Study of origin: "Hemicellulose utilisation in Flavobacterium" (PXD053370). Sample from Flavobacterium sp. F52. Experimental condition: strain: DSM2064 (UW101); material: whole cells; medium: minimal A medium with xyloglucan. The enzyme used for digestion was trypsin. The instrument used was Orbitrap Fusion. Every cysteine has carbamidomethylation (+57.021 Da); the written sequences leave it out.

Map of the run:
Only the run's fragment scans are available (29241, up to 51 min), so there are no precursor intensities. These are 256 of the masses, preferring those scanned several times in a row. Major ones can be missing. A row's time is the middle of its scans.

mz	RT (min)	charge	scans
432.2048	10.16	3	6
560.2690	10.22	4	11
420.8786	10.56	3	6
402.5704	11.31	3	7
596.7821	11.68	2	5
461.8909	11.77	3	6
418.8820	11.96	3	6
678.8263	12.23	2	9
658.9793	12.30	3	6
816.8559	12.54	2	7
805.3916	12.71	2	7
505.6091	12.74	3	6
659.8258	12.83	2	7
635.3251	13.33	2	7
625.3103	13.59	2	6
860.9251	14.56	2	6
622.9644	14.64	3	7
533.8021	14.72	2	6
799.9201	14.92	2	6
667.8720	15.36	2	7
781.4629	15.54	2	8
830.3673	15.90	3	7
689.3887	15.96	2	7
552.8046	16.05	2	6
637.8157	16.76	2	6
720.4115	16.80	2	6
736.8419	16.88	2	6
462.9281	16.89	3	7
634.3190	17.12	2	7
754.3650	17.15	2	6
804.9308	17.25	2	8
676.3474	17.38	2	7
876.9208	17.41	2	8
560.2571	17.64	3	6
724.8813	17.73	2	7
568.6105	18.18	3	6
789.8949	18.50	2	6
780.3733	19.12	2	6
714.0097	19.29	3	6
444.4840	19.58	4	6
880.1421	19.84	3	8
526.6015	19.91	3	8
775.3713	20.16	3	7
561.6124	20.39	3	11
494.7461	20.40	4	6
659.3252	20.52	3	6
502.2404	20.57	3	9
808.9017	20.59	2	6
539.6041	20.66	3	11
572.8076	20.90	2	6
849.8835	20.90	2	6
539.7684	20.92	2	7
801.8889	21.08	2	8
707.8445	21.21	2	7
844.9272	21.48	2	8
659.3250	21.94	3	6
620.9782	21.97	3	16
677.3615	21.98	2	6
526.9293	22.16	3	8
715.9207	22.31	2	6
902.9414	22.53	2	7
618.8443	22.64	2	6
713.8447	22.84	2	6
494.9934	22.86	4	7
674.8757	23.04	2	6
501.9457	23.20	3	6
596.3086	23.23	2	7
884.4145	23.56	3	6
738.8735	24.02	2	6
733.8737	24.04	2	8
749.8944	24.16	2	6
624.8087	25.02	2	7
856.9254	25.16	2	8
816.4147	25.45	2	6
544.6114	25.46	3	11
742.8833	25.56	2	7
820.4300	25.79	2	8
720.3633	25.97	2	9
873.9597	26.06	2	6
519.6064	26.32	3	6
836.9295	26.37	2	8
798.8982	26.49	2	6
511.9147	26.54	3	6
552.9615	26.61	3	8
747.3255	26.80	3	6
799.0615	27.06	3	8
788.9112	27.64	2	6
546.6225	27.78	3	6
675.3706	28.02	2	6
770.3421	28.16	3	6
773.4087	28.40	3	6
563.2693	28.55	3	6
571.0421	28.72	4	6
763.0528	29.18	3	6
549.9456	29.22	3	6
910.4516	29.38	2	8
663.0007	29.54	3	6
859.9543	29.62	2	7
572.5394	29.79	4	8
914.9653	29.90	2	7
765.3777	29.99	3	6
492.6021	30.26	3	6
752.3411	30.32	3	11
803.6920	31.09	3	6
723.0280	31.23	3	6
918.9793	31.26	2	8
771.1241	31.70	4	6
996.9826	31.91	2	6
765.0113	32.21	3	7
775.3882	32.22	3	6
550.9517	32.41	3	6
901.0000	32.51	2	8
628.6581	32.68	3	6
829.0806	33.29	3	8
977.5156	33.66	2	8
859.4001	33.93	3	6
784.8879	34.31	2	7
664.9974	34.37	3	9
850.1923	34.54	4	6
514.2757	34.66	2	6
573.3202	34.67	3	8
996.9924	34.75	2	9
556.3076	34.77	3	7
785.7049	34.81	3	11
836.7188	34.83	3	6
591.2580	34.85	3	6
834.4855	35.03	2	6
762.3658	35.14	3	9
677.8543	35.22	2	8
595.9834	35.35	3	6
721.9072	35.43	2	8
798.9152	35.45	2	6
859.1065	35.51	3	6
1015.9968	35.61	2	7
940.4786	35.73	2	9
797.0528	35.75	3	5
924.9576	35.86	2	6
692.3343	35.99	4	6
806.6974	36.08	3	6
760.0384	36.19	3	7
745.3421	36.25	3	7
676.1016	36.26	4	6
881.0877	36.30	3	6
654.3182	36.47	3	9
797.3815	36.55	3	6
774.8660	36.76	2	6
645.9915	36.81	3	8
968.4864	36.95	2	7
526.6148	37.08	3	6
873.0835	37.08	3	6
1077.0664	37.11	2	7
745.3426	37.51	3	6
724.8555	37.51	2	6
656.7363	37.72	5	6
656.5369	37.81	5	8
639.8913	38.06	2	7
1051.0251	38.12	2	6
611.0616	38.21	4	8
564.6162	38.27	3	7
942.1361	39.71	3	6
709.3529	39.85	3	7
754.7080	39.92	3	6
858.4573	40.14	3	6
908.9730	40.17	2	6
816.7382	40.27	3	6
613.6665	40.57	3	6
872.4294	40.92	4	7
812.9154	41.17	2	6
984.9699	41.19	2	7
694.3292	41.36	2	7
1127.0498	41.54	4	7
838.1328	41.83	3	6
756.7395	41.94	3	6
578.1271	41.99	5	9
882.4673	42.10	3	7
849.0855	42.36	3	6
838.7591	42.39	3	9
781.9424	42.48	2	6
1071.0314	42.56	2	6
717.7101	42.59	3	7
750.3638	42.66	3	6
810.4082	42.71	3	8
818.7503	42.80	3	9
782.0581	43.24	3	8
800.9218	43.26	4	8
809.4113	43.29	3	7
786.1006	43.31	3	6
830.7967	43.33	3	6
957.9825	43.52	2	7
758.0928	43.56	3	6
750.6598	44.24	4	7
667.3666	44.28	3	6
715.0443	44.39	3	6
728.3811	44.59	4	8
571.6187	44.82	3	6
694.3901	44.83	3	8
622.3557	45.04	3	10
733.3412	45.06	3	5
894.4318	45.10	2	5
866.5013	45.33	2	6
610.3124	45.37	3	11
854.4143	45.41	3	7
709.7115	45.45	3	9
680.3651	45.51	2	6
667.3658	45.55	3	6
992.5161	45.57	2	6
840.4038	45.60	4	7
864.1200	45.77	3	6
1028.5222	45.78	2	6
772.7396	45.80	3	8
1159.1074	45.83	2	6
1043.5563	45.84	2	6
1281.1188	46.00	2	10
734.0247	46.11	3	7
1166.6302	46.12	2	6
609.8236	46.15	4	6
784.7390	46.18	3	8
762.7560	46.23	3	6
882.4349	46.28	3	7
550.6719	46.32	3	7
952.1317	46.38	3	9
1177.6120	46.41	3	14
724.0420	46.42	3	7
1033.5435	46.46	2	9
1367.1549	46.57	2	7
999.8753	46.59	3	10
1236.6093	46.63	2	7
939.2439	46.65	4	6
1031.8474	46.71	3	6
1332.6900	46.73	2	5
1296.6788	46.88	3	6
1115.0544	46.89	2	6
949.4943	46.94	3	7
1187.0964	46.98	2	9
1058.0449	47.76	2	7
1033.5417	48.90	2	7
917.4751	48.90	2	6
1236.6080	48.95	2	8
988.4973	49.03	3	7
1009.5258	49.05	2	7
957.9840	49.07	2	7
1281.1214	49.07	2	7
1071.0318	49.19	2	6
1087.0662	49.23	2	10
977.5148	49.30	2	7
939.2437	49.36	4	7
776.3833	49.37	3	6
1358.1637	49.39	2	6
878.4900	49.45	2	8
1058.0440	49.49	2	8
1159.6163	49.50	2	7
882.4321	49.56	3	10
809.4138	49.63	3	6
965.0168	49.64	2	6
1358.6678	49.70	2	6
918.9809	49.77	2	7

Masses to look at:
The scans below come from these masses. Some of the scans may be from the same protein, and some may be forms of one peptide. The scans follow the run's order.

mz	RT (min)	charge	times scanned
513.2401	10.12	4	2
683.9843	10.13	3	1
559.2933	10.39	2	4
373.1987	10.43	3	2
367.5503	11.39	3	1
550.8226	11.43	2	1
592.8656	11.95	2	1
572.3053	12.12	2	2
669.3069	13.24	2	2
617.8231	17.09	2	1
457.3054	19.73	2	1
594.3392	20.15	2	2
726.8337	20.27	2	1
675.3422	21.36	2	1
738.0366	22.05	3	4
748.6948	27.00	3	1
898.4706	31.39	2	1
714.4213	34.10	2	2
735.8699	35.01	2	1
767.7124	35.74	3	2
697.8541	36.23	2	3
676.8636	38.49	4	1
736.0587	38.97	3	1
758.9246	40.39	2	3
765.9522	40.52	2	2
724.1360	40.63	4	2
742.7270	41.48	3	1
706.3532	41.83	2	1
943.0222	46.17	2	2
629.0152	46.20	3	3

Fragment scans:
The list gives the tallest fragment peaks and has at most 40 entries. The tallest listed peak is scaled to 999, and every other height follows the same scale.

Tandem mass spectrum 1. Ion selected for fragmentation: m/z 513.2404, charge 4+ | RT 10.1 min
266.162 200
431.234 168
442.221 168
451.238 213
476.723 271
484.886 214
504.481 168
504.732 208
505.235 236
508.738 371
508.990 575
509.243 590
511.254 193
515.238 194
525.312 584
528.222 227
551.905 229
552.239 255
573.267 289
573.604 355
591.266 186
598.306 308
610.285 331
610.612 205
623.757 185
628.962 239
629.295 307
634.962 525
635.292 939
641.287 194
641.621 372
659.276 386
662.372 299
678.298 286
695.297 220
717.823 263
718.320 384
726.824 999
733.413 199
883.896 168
Assignment: FGQHKPSSCCGAAHGALHK, 0.99
Identified fragments:
266.162: y2-H2O
431.234: y9++
451.238: internal GQHK
484.886: y14+++
508.738: p-H2O++++
508.990: p-NH3++++
509.243: p-NH3++++ isotope
511.254: y10++
515.238: b9++
525.312: y5
528.222: b15+++
551.905: b16+++
552.239: b16+++ isotope
573.267: y16+++
573.604: y16+++ isotope
591.266: y11++
598.306: b5
623.757: b11++
634.962: y18+++
635.292: b18+++
659.276: b12++
662.372: y6
678.298: y13++
717.823: y14-H2O++
718.320: y14-NH3++
726.824: y14++
733.413: y7
883.896: b17++

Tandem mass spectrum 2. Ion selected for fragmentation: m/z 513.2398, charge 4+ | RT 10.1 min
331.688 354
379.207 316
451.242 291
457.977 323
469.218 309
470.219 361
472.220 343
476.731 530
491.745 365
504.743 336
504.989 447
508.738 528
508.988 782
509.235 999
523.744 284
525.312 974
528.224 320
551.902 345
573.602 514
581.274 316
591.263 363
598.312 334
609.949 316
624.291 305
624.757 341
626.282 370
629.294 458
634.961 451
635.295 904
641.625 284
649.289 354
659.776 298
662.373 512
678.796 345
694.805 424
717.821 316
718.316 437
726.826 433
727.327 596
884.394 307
Same precursor as scan 1 and at about the same time. Recurring here: that scan's b15+++, b16+++, b18+++, y5, y6, y11++, y14++ and y18+++.
Assignment: FGQHKPSSCCGAAHGALHK, 0.99
Identified fragments:
331.688: y6++
379.207: internal HGAL
451.242: internal GQHK
470.219: b4
508.738: p-H2O++++
508.988: p-NH3++++
509.235: p-NH3++++ isotope
525.312: y5
528.224: b15+++
551.902: b16+++
581.274: b5-NH3
591.263: y11++
598.312: b5
626.282: y12-NH3++
634.961: y18+++
635.295: b18+++
662.373: y6
694.805: b13++
717.821: y14-H2O++
718.316: y14-NH3++
726.826: y14++
727.327: y14++ isotope

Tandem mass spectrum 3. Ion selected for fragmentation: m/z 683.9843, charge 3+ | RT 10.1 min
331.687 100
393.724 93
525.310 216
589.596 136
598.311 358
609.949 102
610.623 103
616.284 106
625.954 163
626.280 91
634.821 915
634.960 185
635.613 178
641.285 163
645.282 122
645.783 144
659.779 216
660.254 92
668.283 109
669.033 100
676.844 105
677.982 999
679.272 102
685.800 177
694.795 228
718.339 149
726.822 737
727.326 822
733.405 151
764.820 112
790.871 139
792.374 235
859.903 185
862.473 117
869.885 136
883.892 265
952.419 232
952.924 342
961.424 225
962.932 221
The same neutral mass as scan 2, in a different charge state and at about the same time. The peaks in common include that scan's b5, b13++, y5, y6++, y14++ and y18+++.
Assignment: FGQHKPSSCCGAAHGALHK, 0.90
Identified fragments:
331.687: y6++
525.310: y5
598.311: b5
634.960: y18+++
677.982: p-H2O+++
694.795: b13++
726.822: y14++
727.326: y14++ isotope
733.405: y7
790.871: y15++
883.892: b17++
952.419: b18++
952.924: b18++ isotope

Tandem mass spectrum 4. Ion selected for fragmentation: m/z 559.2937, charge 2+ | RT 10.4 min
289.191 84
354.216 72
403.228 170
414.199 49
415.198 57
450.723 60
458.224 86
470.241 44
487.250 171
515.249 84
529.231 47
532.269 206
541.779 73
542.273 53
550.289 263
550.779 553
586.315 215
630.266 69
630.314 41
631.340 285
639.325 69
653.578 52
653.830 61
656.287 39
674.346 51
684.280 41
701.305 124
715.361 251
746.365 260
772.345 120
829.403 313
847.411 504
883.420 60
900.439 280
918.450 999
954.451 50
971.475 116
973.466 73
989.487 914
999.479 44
Assignment: KAATDVENAAK, 0.99
Identified fragments:
354.216: b4-H2O
403.228: y4
414.199: internal VENA
450.723: b9++
487.250: b5
515.249: y5-NH3
532.269: y5
550.289: p-H2O++
550.779: p-NH3++
586.315: b6
631.340: y6
715.361: b7
746.365: y7
829.403: b8
847.411: y8
883.420: b9-NH3
900.439: b9
918.450: y9
954.451: b10-NH3
971.475: b10
989.487: y10

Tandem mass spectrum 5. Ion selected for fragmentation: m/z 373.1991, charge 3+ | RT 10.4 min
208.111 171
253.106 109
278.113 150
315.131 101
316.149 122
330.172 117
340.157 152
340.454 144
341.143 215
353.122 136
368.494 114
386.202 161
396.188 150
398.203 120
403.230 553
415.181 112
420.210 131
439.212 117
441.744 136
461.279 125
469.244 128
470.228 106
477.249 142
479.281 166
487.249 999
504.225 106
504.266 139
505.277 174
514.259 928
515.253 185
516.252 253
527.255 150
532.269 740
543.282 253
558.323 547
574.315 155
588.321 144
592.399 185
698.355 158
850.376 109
Same neutral mass as scan 4, at another charge and at about the same time. Recurring here: scan 4's b5, y4 and y5.
Assignment: KAATDVENAAK, 0.90
Identified fragments:
315.131: internal ENA
316.149: internal TDV
386.202: y4-NH3
403.230: y4
469.244: b5-H2O
470.228: b5-NH3
487.249: b5
514.259: y5-H2O
515.253: y5-NH3
532.269: y5

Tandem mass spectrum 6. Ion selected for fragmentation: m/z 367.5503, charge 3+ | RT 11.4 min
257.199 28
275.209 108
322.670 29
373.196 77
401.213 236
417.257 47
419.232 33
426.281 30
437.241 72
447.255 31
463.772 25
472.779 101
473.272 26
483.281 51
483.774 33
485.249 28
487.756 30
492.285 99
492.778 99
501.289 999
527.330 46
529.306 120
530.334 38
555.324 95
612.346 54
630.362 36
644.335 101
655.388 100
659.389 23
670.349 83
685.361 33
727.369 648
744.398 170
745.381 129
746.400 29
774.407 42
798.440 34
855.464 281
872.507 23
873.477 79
Assignment: VGIRVEGDKK, 0.99
Identified fragments:
275.209: y2
426.281: b4
447.255: y4
463.772: y8-H2O++
472.779: y8++
492.285: y9-H2O++
492.778: y9-NH3++
501.289: y9++
Probably mixed in: DQLTDKPER/3 at m/z 367.85, with y3 401.213, y4 529.306, y5 644.335, y6 745.381

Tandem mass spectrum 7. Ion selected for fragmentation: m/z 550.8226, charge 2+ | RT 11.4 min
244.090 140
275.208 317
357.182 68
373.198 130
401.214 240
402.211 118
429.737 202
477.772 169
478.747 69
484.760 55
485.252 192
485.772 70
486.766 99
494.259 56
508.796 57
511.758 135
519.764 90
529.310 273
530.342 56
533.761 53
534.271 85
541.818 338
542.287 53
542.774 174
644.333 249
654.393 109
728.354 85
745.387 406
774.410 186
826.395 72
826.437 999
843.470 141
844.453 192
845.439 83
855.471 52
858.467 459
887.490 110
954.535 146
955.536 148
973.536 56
Assignment: VGIRVEGDKK, 0.90
Identified fragments:
275.208: y2
477.772: b9++
541.818: p-H2O++
654.393: b6
826.437: b8
954.535: b9
955.536: b9 isotope
Probably mixed in: DQLTDKPER/2 at m/z 551.28, with y3 401.214, y4 529.310, y5 644.333, y6 745.387, y7 858.467

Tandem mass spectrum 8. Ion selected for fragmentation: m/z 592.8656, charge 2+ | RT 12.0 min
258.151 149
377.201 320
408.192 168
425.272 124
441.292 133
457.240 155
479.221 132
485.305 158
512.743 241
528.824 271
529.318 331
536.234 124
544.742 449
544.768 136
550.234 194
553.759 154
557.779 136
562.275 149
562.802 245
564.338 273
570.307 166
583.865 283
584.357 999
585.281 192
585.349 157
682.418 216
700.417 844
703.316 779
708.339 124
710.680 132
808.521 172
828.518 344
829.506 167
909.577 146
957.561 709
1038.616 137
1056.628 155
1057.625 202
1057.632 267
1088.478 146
Assignment: KVEKPIITEK, 0.99
Identified fragments:
377.201: y3
425.272: internal PIIT
485.305: b4
528.824: y9++
583.865: p-H2O++
584.357: p-NH3++
585.349: y5-H2O
682.418: y6-H2O
700.417: y6
808.521: b7
828.518: y7
909.577: b8
957.561: y8
1038.616: b9
1056.628: y9
1057.625: y9 isotope

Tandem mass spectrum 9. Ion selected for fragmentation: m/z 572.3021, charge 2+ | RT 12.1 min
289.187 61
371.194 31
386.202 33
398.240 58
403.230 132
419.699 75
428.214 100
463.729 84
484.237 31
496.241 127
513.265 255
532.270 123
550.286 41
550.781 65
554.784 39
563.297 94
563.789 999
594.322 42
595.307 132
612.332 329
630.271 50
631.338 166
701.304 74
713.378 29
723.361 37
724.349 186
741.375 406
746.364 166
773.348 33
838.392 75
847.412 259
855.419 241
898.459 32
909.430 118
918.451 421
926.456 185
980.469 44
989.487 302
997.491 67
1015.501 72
Against scan 5, the neutral mass is about 26.01 Da heavier. Recurring here: that scan's y4 and y5. Shifted by that mass: that scan's b5 to 513.265.
Assignment: [Delta:H(2)C(2)]-KAATDVENAAK, 0.90
Identified fragments:
289.187: y3
371.194: b7++
386.202: y4-NH3
398.240: b4
403.230: y4
419.699: b8-NH3++
428.214: b8++
463.729: b9++
496.241: b5-NH3
513.265: b5
532.270: y5
563.297: p-H2O++
563.789: p-NH3++
594.322: b6-H2O
595.307: b6-NH3
612.332: b6
631.338: y6
713.378: a7
723.361: b7-H2O
724.349: b7-NH3
741.375: b7
746.364: y7
838.392: b8-NH3
847.412: y8
855.419: b8
898.459: a9
909.430: b9-NH3
918.451: y9
926.456: b9
980.469: b10-NH3
989.487: y10
997.491: b10

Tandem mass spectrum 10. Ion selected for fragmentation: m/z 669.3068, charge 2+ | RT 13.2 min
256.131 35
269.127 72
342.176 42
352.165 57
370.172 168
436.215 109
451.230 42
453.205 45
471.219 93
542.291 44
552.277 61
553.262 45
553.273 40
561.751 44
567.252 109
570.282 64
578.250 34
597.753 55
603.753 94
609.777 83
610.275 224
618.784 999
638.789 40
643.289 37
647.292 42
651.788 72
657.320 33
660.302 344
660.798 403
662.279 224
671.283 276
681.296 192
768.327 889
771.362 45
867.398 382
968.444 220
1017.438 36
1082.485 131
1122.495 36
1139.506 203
Assignment: TPGNTVSNMSSSR, 0.99
Identified fragments:
256.131: b3
342.176: a4
352.165: b4-H2O
370.172: b4
436.215: y4
453.205: b5-H2O
471.219: b5
542.291: a6
552.277: b6-H2O
553.262: b6-NH3
561.751: y11-NH3++
567.252: y5
570.282: b6
609.777: y12-H2O++
610.275: y12-NH3++
618.784: y12++
657.320: b7
660.302: p-H2O++
660.798: p-NH3++
681.296: y6
768.327: y7
771.362: b8
867.398: y8
968.444: y9
1082.485: y10
1139.506: y11

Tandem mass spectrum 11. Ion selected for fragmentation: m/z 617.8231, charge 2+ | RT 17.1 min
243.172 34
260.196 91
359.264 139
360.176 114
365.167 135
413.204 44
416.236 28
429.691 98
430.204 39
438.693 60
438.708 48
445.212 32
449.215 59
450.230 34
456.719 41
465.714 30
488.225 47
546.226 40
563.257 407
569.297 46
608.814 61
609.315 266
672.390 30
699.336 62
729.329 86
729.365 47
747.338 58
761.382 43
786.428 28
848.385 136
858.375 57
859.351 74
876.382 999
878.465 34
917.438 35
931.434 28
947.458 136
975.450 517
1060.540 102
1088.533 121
Assignment: RYENPSEVLK, 0.99
Identified fragments:
243.172: y2-NH3
260.196: y2
359.264: y3
365.167: b6-H2O++
413.204: internal PSEV
429.691: b7-H2O++
438.693: b7++
449.215: b3
488.225: b8++
546.226: b4-NH3
563.257: b4
608.814: p-H2O++
609.315: p-NH3++
672.390: y6
729.329: b6-H2O
747.338: b6
786.428: y7
848.385: a7
858.375: b7-H2O
859.351: b7-NH3
876.382: b7
947.458: a8
975.450: b8
1060.540: y9-H2O
1088.533: b9

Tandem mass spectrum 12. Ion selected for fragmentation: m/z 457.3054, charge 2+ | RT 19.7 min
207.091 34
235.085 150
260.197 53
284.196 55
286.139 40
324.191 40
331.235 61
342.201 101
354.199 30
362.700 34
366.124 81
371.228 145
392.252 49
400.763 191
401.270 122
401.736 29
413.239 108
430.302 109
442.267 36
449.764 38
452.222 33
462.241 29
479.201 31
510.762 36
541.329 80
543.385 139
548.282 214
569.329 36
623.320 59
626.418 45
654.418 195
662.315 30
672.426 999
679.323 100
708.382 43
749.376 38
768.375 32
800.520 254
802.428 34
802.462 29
Assignment: LKEIVALK, 0.99
Identified fragments:
260.197: y2
284.196: internal IVA
324.191: internal EIV-H2O
331.235: y3
342.201: internal EIV
354.199: b3-NH3
371.228: b3
392.252: y7-NH3++
400.763: y7++
413.239: internal EIVA
430.302: y4
543.385: y5
626.418: a6
654.418: b6
672.426: y6
800.520: y7

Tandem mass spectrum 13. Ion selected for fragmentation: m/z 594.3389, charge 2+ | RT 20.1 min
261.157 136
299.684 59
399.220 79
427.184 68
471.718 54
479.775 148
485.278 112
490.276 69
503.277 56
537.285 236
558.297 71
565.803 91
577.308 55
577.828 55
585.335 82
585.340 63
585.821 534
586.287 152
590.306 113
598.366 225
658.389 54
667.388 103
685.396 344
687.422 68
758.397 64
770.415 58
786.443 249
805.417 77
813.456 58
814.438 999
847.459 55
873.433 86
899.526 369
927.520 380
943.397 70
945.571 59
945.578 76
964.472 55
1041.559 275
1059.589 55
Assignment: RNTLISELNK, 0.99
Identified fragments:
261.157: y2
299.684: b5++
485.278: b4
503.277: y4
585.335: p-H2O++
585.821: p-NH3++
590.306: y5
598.366: b5
667.388: b6-H2O
685.396: b6
786.443: a7
814.438: b7
899.526: y8-H2O
927.520: b8
1041.559: b9

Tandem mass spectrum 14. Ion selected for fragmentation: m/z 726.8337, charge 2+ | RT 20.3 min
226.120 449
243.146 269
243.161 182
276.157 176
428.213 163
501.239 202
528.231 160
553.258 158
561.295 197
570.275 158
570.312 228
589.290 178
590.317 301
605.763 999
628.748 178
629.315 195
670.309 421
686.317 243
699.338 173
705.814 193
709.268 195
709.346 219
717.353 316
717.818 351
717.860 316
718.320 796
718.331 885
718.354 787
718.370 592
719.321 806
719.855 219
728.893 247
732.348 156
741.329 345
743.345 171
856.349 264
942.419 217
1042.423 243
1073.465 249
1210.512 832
Assignment: NKPAWDGMNYEK, 0.99
Identified fragments:
226.120: b2-NH3
243.146: b2
276.157: y2
553.258: y4
605.763: y10++
717.818: p-H2O++
718.320: p-NH3++
741.329: y6
856.349: y7
1042.423: y8
1210.512: y10

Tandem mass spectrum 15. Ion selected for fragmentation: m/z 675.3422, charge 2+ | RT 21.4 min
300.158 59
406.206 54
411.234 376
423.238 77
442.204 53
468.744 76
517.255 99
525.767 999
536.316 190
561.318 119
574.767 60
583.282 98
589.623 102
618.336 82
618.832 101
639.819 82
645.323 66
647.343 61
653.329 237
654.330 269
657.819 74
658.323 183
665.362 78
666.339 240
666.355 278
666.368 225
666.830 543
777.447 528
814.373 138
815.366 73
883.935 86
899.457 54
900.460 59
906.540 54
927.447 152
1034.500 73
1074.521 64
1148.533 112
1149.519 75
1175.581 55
Assignment: ALDNDREIFTR, 0.99
Identified fragments:
300.158: b3
406.206: y3-NH3
411.234: y6++
423.238: y3
468.744: y7++
517.255: y8-NH3++
525.767: y8++
536.316: y4
574.767: y9-NH3++
583.282: y9++
639.819: y10++
647.343: y5-H2O
665.362: y5
666.339: p-H2O++
666.830: p-NH3++
814.373: b7
899.457: a8
900.460: a8 isotope
927.447: b8
1074.521: b9
1148.533: y9-NH3
1175.581: b10

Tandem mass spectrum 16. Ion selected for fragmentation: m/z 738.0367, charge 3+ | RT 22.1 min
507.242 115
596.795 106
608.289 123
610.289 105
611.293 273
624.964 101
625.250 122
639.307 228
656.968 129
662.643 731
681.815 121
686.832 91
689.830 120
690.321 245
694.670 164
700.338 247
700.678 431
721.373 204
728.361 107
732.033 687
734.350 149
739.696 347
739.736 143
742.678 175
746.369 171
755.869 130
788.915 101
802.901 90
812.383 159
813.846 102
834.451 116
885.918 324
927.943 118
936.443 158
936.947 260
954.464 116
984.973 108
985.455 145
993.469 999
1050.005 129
Assignment: none found

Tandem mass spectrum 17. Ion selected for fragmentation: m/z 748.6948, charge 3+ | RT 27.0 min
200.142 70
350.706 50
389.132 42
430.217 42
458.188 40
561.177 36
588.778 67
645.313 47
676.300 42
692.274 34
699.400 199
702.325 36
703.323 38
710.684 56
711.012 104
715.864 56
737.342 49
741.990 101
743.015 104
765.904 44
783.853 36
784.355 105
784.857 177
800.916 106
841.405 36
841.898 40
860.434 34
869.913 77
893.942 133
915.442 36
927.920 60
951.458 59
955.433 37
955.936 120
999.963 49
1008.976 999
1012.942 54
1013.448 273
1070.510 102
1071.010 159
Assignment: unidentified

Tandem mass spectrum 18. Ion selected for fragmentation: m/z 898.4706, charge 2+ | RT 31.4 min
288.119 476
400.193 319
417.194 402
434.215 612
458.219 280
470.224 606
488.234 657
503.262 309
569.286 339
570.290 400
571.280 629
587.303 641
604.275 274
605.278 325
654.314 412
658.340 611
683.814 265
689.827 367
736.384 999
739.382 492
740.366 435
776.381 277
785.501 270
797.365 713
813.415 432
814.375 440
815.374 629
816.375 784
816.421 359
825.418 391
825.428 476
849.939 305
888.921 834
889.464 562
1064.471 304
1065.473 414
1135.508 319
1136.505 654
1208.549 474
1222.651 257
Assignment: FPNATLQIGDGDHIAVK, 0.60
Identified fragments:
683.814: b13++
740.366: b14++
816.421: b16-H2O++
825.418: b16++
889.464: p-H2O++
Probably mixed in: SLSEAVAASYGWHGAMR/2 at m/z 896.92, with y4 434.215, b5 488.234, y5 571.280, b6 587.303, b7 658.340, y7 814.375, y9 1064.471, y10 1135.508

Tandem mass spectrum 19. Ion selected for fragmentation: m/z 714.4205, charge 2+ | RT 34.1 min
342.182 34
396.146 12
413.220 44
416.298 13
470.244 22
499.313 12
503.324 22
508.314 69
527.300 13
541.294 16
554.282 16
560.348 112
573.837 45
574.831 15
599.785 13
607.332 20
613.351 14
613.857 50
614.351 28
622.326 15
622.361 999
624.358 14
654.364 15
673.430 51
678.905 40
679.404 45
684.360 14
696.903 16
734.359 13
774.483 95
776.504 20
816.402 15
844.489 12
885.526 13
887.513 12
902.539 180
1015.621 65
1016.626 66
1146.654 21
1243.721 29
Assignment: ALPMIQTIGSLKR, 0.99
Identified fragments:
342.182: internal LPM
413.220: b4
416.298: y3
470.244: internal PMIQ
499.313: y9-H2O++
503.324: y4
508.314: y9++
560.348: y5
573.837: y10++
613.351: y11-H2O++
613.857: y11-NH3++
622.361: y11++
654.364: b6
673.430: y6
678.905: y12++
679.404: y12++ isotope
774.483: y7
885.526: y8-NH3
902.539: y8
1015.621: y9
1016.626: y9 isotope
1146.654: y10
1243.721: y11

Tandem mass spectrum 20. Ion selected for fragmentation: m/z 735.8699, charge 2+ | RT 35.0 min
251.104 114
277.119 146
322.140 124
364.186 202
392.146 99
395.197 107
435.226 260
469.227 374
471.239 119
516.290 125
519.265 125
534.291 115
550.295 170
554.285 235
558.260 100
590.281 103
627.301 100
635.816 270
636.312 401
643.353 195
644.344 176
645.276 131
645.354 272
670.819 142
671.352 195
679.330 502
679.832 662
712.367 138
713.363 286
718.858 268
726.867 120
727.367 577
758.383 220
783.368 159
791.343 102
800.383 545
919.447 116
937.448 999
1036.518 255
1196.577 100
Assignment: LSYAVHSYFQQK, 0.99
Identified fragments:
251.104: internal SY
322.140: internal SYA
364.186: b3
435.226: b4
469.227: y7++
516.290: b5-H2O
534.291: b5
550.295: y4
554.285: y9++
590.281: b10-NH3++
627.301: y10-NH3++
635.816: y10++
636.312: y10++ isotope
643.353: a6
670.819: y11-NH3++
671.352: b6
679.330: y11++
679.832: y11++ isotope
713.363: y5
726.867: p-H2O++
727.367: p-NH3++
758.383: b7
783.368: y6-NH3
800.383: y6
919.447: y7-H2O
937.448: y7
1036.518: y8
1196.577: b10

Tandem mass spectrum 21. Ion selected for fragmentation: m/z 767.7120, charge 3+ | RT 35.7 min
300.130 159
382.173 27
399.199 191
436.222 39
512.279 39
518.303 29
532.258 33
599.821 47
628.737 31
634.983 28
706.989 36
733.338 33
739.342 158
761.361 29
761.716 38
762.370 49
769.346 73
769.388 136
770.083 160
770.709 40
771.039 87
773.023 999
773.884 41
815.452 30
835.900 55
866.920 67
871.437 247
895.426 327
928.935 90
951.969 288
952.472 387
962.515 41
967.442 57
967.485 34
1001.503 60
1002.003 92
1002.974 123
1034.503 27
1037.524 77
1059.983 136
Assignment: NNAVIGGEGN[Deamidated]GGIIYPELHYGR, 0.80
Identified fragments:
300.130: b3
382.173: b4-NH3
399.199: b4
436.222: y7++
512.279: b5
532.258: y4
761.716: p-H2O+++
773.884: y14++
866.920: y16++
871.437: y7
895.426: y17++
951.969: y18++
952.472: y18++ isotope
1001.503: y19++
1002.003: y19++ isotope
1034.503: y8

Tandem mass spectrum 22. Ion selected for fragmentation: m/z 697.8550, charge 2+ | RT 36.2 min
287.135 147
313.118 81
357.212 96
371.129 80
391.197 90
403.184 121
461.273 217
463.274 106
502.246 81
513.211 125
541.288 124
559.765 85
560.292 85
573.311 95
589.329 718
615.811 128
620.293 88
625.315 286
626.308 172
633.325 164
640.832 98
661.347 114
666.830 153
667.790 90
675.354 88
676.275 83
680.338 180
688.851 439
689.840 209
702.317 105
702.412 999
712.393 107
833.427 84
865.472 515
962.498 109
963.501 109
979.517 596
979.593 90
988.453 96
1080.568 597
Assignment: GAWTNYIQNSLK, 0.99
Identified fragments:
391.197: internal NYI
461.273: y4
513.211: b5-NH3
589.329: y5
625.315: y10-NH3++
676.275: b6-NH3
688.851: p-H2O++
702.412: y6
865.472: y7
962.498: y8-NH3
963.501: y8-NH3 isotope
979.517: y8
1080.568: y9

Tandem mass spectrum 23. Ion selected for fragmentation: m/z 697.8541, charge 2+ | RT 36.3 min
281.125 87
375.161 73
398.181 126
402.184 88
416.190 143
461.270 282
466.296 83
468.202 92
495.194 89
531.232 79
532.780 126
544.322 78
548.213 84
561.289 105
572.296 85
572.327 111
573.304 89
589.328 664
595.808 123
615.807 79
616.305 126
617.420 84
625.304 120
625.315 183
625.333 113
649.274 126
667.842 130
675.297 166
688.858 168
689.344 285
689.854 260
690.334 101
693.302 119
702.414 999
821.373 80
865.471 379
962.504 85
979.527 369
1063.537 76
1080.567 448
Same precursor as scan 22 and at about the same time. Recurring here: that scan's y4, y5, y6, y7, y8 and y9.
Assignment: GAWTNYIQNSLK, 0.99
Identified fragments:
398.181: b4-H2O
416.190: b4
461.270: y4
572.296: y5-NH3
589.328: y5
625.315: y10-NH3++
675.297: b6-H2O
688.858: p-H2O++
689.344: p-NH3++
693.302: b6
702.414: y6
865.471: y7
962.504: y8-NH3
979.527: y8
1063.537: y9-NH3
1080.567: y9

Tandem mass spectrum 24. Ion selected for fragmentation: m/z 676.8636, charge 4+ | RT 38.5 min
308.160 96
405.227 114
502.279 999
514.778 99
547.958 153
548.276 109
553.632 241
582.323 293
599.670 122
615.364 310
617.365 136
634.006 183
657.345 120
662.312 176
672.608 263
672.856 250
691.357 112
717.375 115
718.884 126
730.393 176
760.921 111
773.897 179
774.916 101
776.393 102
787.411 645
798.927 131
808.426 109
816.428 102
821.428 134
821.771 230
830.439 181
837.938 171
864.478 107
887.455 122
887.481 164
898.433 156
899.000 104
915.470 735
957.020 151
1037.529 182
Assignment: QITSYSIDKDGKLNLIQGDIPVMR, 0.90
Identified fragments:
405.227: y3
502.279: y4
514.778: y9++
599.670: y16+++
615.364: y5
662.312: b6-H2O
672.608: p-NH3++++
672.856: p-NH3++++ isotope
730.393: y6
773.897: b14-NH3++
787.411: y7
821.771: y22+++
830.439: b15-NH3++
898.433: y8-NH3
899.000: y16++
915.470: y8

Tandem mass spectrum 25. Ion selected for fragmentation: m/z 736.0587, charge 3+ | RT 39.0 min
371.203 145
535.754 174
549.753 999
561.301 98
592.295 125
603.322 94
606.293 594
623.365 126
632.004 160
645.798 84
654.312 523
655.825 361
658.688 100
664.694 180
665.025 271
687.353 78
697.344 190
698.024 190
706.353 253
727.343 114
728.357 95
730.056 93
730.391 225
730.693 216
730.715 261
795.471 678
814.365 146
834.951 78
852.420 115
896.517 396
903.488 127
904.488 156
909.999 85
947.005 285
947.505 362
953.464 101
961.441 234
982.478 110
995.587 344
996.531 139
Assignment: DVVSHEFFHIVTPLTIHSK, 0.99
Identified fragments:
371.203: y3
549.753: b9++
606.293: b10++
623.365: y11++
655.825: b11++
664.694: y17+++
665.025: y17+++ isotope
697.344: b12-H2O++
706.353: b12++
730.056: p-H2O+++
730.391: p-NH3+++
795.471: y7
814.365: b7
834.951: y14++
896.517: y8
903.488: y15++
947.005: y16++
947.505: y16++ isotope
961.441: b8
995.587: y9
996.531: y17++

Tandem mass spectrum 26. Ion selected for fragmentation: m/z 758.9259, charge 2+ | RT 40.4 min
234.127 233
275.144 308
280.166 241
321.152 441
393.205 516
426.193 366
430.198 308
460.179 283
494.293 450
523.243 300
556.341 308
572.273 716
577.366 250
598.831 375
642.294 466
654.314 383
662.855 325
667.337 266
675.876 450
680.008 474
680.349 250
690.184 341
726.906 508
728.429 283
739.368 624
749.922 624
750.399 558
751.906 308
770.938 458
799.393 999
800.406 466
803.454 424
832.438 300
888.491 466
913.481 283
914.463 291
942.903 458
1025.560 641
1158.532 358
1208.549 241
Assignment: KYTVLLYLSSMAK, 0.60
Identified fragments:
275.144: b2-NH3
749.922: p-H2O++
750.399: p-NH3++
799.393: y7
1025.560: y9

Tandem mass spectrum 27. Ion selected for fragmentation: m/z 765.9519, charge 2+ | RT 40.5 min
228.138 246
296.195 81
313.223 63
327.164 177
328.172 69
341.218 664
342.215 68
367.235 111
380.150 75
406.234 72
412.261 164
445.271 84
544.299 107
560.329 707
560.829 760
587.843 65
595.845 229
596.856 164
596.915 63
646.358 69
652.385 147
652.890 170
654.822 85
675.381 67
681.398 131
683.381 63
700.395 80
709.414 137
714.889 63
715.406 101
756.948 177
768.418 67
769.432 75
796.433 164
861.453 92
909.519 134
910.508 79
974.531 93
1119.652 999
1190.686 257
Assignment: LNLAPLLDHVNAIK, 0.99
Identified fragments:
228.138: b2
313.223: a3
341.218: b3
412.261: b4
445.271: y4
560.329: y10++
560.829: y10++ isotope
595.845: y11++
652.385: y12++
652.890: y12++ isotope
675.381: internal PLLDHV
681.398: y6
700.395: y13-H2O++
709.414: y13++
756.948: p-H2O++
796.433: y7
909.519: y8
1119.652: y10
1190.686: y11

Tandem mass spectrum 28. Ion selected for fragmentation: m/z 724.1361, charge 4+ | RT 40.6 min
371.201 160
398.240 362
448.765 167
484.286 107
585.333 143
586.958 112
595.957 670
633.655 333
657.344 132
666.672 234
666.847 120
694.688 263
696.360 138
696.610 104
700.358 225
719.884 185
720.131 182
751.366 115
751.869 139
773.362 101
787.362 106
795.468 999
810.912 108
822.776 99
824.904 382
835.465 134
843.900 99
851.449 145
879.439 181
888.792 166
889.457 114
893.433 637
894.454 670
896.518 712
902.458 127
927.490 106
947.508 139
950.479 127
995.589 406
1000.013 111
Against scan 25, the neutral mass is about 687.36 Da heavier. The peaks in common include scan 25's y3, y7, y8 and y9. Shifted by that mass, divided by the ion's charge: that scan's b9++ to 893.433 (b15++ here).
Assignment: LVESMKDVVSHEFFHIVTPLTIHSK, 0.99
Identified fragments:
371.201: y3
398.240: y7++
448.765: y8++
484.286: y4
585.333: y5
595.957: b15+++
633.655: b16+++
666.672: b17+++
700.358: b18+++
719.884: p-NH3++++
720.131: p-NH3++++ isotope
751.366: b13++
751.869: b13++ isotope
795.468: y7
824.904: b14++
851.449: y22+++
893.433: b15++
894.454: y23+++
896.518: y8
902.458: b8
927.490: y24+++
995.589: y9

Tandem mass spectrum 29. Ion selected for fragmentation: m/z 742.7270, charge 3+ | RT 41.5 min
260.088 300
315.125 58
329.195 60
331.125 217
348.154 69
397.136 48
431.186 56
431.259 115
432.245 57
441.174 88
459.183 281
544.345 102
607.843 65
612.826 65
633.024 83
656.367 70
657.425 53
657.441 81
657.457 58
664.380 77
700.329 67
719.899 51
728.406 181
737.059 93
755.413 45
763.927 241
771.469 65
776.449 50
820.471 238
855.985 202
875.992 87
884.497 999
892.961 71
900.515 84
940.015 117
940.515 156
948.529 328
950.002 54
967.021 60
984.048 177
Assignment: SGDAQGALAQLKDAENLIVNAK, 0.99
Identified fragments:
260.088: b3
331.125: b4
431.186: a5
431.259: y4
441.174: b5-H2O
459.183: b5
544.345: y5
607.843: y11++
656.367: y19+++
657.425: y6
664.380: y12++
700.329: b8
719.899: y13-NH3++
728.406: y13++
737.059: p-NH3+++
755.413: y14-NH3++
763.927: y14++
771.469: y7
820.471: y15++
855.985: y16++
875.992: y17-NH3++
884.497: y17++
900.515: y8
940.015: y18-NH3++
940.515: y18-NH3++ isotope
948.529: y18++
984.048: y19++

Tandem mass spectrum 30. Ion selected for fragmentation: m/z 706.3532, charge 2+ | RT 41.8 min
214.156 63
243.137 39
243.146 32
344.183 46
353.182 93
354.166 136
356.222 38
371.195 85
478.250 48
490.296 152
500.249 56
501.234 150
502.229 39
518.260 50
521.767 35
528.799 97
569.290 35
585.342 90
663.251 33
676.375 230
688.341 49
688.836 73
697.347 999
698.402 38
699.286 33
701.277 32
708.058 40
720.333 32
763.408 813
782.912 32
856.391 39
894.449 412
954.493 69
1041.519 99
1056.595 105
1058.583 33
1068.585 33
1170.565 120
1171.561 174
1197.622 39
Assignment: QIEFMSWTTLR, 0.99
Identified fragments:
214.156: a2
353.182: b3-H2O
354.166: b3-NH3
371.195: b3
490.296: y4
500.249: b4-H2O
501.234: b4-NH3
518.260: b4
676.375: y5
697.347: p-H2O++
763.408: y6
894.449: y7
1041.519: y8
1170.565: y9

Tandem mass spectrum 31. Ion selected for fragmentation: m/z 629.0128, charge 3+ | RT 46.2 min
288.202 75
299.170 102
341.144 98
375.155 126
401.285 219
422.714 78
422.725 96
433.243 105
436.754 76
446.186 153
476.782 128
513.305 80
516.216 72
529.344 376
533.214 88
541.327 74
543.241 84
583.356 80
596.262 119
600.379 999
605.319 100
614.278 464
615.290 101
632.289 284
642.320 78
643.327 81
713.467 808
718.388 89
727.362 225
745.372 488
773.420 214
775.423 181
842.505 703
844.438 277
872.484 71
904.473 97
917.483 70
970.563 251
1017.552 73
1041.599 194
Assignment: SSAEASVIVAQEIAQLIR, 0.99
Identified fragments:
288.202: y2
299.170: internal VAQ
401.285: y3
446.186: b5
476.782: y8-H2O++
529.344: y4
533.214: b6
583.356: y5-NH3
600.379: y5
614.278: b7-H2O
632.289: b7
713.467: y6
727.362: b8-H2O
745.372: b8
842.505: y7
844.438: b9
970.563: y8
1041.599: y9

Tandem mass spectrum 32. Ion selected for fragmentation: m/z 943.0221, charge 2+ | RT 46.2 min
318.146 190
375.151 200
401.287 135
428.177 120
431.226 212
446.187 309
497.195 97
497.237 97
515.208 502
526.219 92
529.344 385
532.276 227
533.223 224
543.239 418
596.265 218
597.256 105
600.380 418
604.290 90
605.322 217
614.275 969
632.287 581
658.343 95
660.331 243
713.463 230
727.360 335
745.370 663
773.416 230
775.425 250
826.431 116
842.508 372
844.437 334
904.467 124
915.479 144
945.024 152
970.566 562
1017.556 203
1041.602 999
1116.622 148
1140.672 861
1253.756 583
Same neutral mass as scan 31, at another charge and at about the same time. Shared peaks include scan 31's b9, y3, y4, y5, y6, y7, y8 and y9.
Assignment: SSAEASVIVAQEIAQLIR, 0.99
Identified fragments:
375.151: b4
401.287: y3
428.177: b5-H2O
446.187: b5
515.208: b6-H2O
529.344: y4
533.223: b6
600.380: y5
604.290: a7
614.275: b7-H2O
632.287: b7
713.463: y6
727.360: b8-H2O
745.370: b8
826.431: b9-H2O
842.508: y7
844.437: b9
915.479: b10
970.566: y8
1041.602: y9
1140.672: y10
1253.756: y11

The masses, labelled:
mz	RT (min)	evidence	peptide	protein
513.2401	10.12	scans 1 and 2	FGQHKPSSCCGAAHGALHK	-
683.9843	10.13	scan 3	FGQHKPSSCCGAAHGALHK	-
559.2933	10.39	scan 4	KAATDVENAAK	-
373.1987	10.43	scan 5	KAATDVENAAK	-
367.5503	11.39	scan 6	VGIRVEGDKK	rplX
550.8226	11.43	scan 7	VGIRVEGDKK	rplX
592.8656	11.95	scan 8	KVEKPIITEK	-
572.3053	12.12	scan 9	[Delta:H(2)C(2)]-KAATDVENAAK	-
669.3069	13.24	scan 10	TPGNTVSNMSSSR	algC
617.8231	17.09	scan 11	RYENPSEVLK	-
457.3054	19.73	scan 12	LKEIVALK	a variant or close relative of 8-amino-7-oxononanoate synthase (A0A444VV98)
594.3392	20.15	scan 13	RNTLISELNK	-
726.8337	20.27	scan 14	NKPAWDGMNYEK	-
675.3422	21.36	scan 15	ALDNDREIFTR	hemL
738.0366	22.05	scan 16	unknown	-
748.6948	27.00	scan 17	unknown	-
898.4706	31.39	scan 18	FPNATLQIGDGDHIAVK (uncertain)	Anhydro-N-acetylmuramic acid kinase (A0A444VTG4), if the peptide is right
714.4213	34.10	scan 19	ALPMIQTIGSLKR	8-amino-7-oxononanoate synthase (A0A444VV98)
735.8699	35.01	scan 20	LSYAVHSYFQQK	-
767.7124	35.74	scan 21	NNAVIGGEGN[Deamidated]GGIIYPELHYGR (uncertain)	algC, if the peptide is right
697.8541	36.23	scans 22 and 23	GAWTNYIQNSLK	-
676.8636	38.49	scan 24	QITSYSIDKDGKLNLIQGDIPVMR	-
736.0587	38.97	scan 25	DVVSHEFFHIVTPLTIHSK	M61 glycyl aminopeptidase (A0AAC9CYN4)
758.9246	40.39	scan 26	KYTVLLYLSSMAK (uncertain)	M61 glycyl aminopeptidase (A0AAC9CYN4), if the peptide is right
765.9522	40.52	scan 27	LNLAPLLDHVNAIK	-
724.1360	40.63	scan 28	LVESMKDVVSHEFFHIVTPLTIHSK	M61 glycyl aminopeptidase (A0AAC9CYN4)
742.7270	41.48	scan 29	SGDAQGALAQLKDAENLIVNAK	-
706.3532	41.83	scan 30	QIEFMSWTTLR	-
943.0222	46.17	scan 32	SSAEASVIVAQEIAQLIR	-
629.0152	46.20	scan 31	SSAEASVIVAQEIAQLIR	-

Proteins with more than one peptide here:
- Scans 12 and 19: 2 peptides of 8-amino-7-oxononanoate synthase (NU08_3637, A0A444VV98, Flavobacterium anhuiense) or of its close relatives.
- Scans 25 and 28: 2 peptides of M61 glycyl aminopeptidase (BB050_00290, A0AAC9CYN4, Flavobacterium anhuiense). These scans cover residues 317-341 of its 631 residues. Scan 26 may belong here too.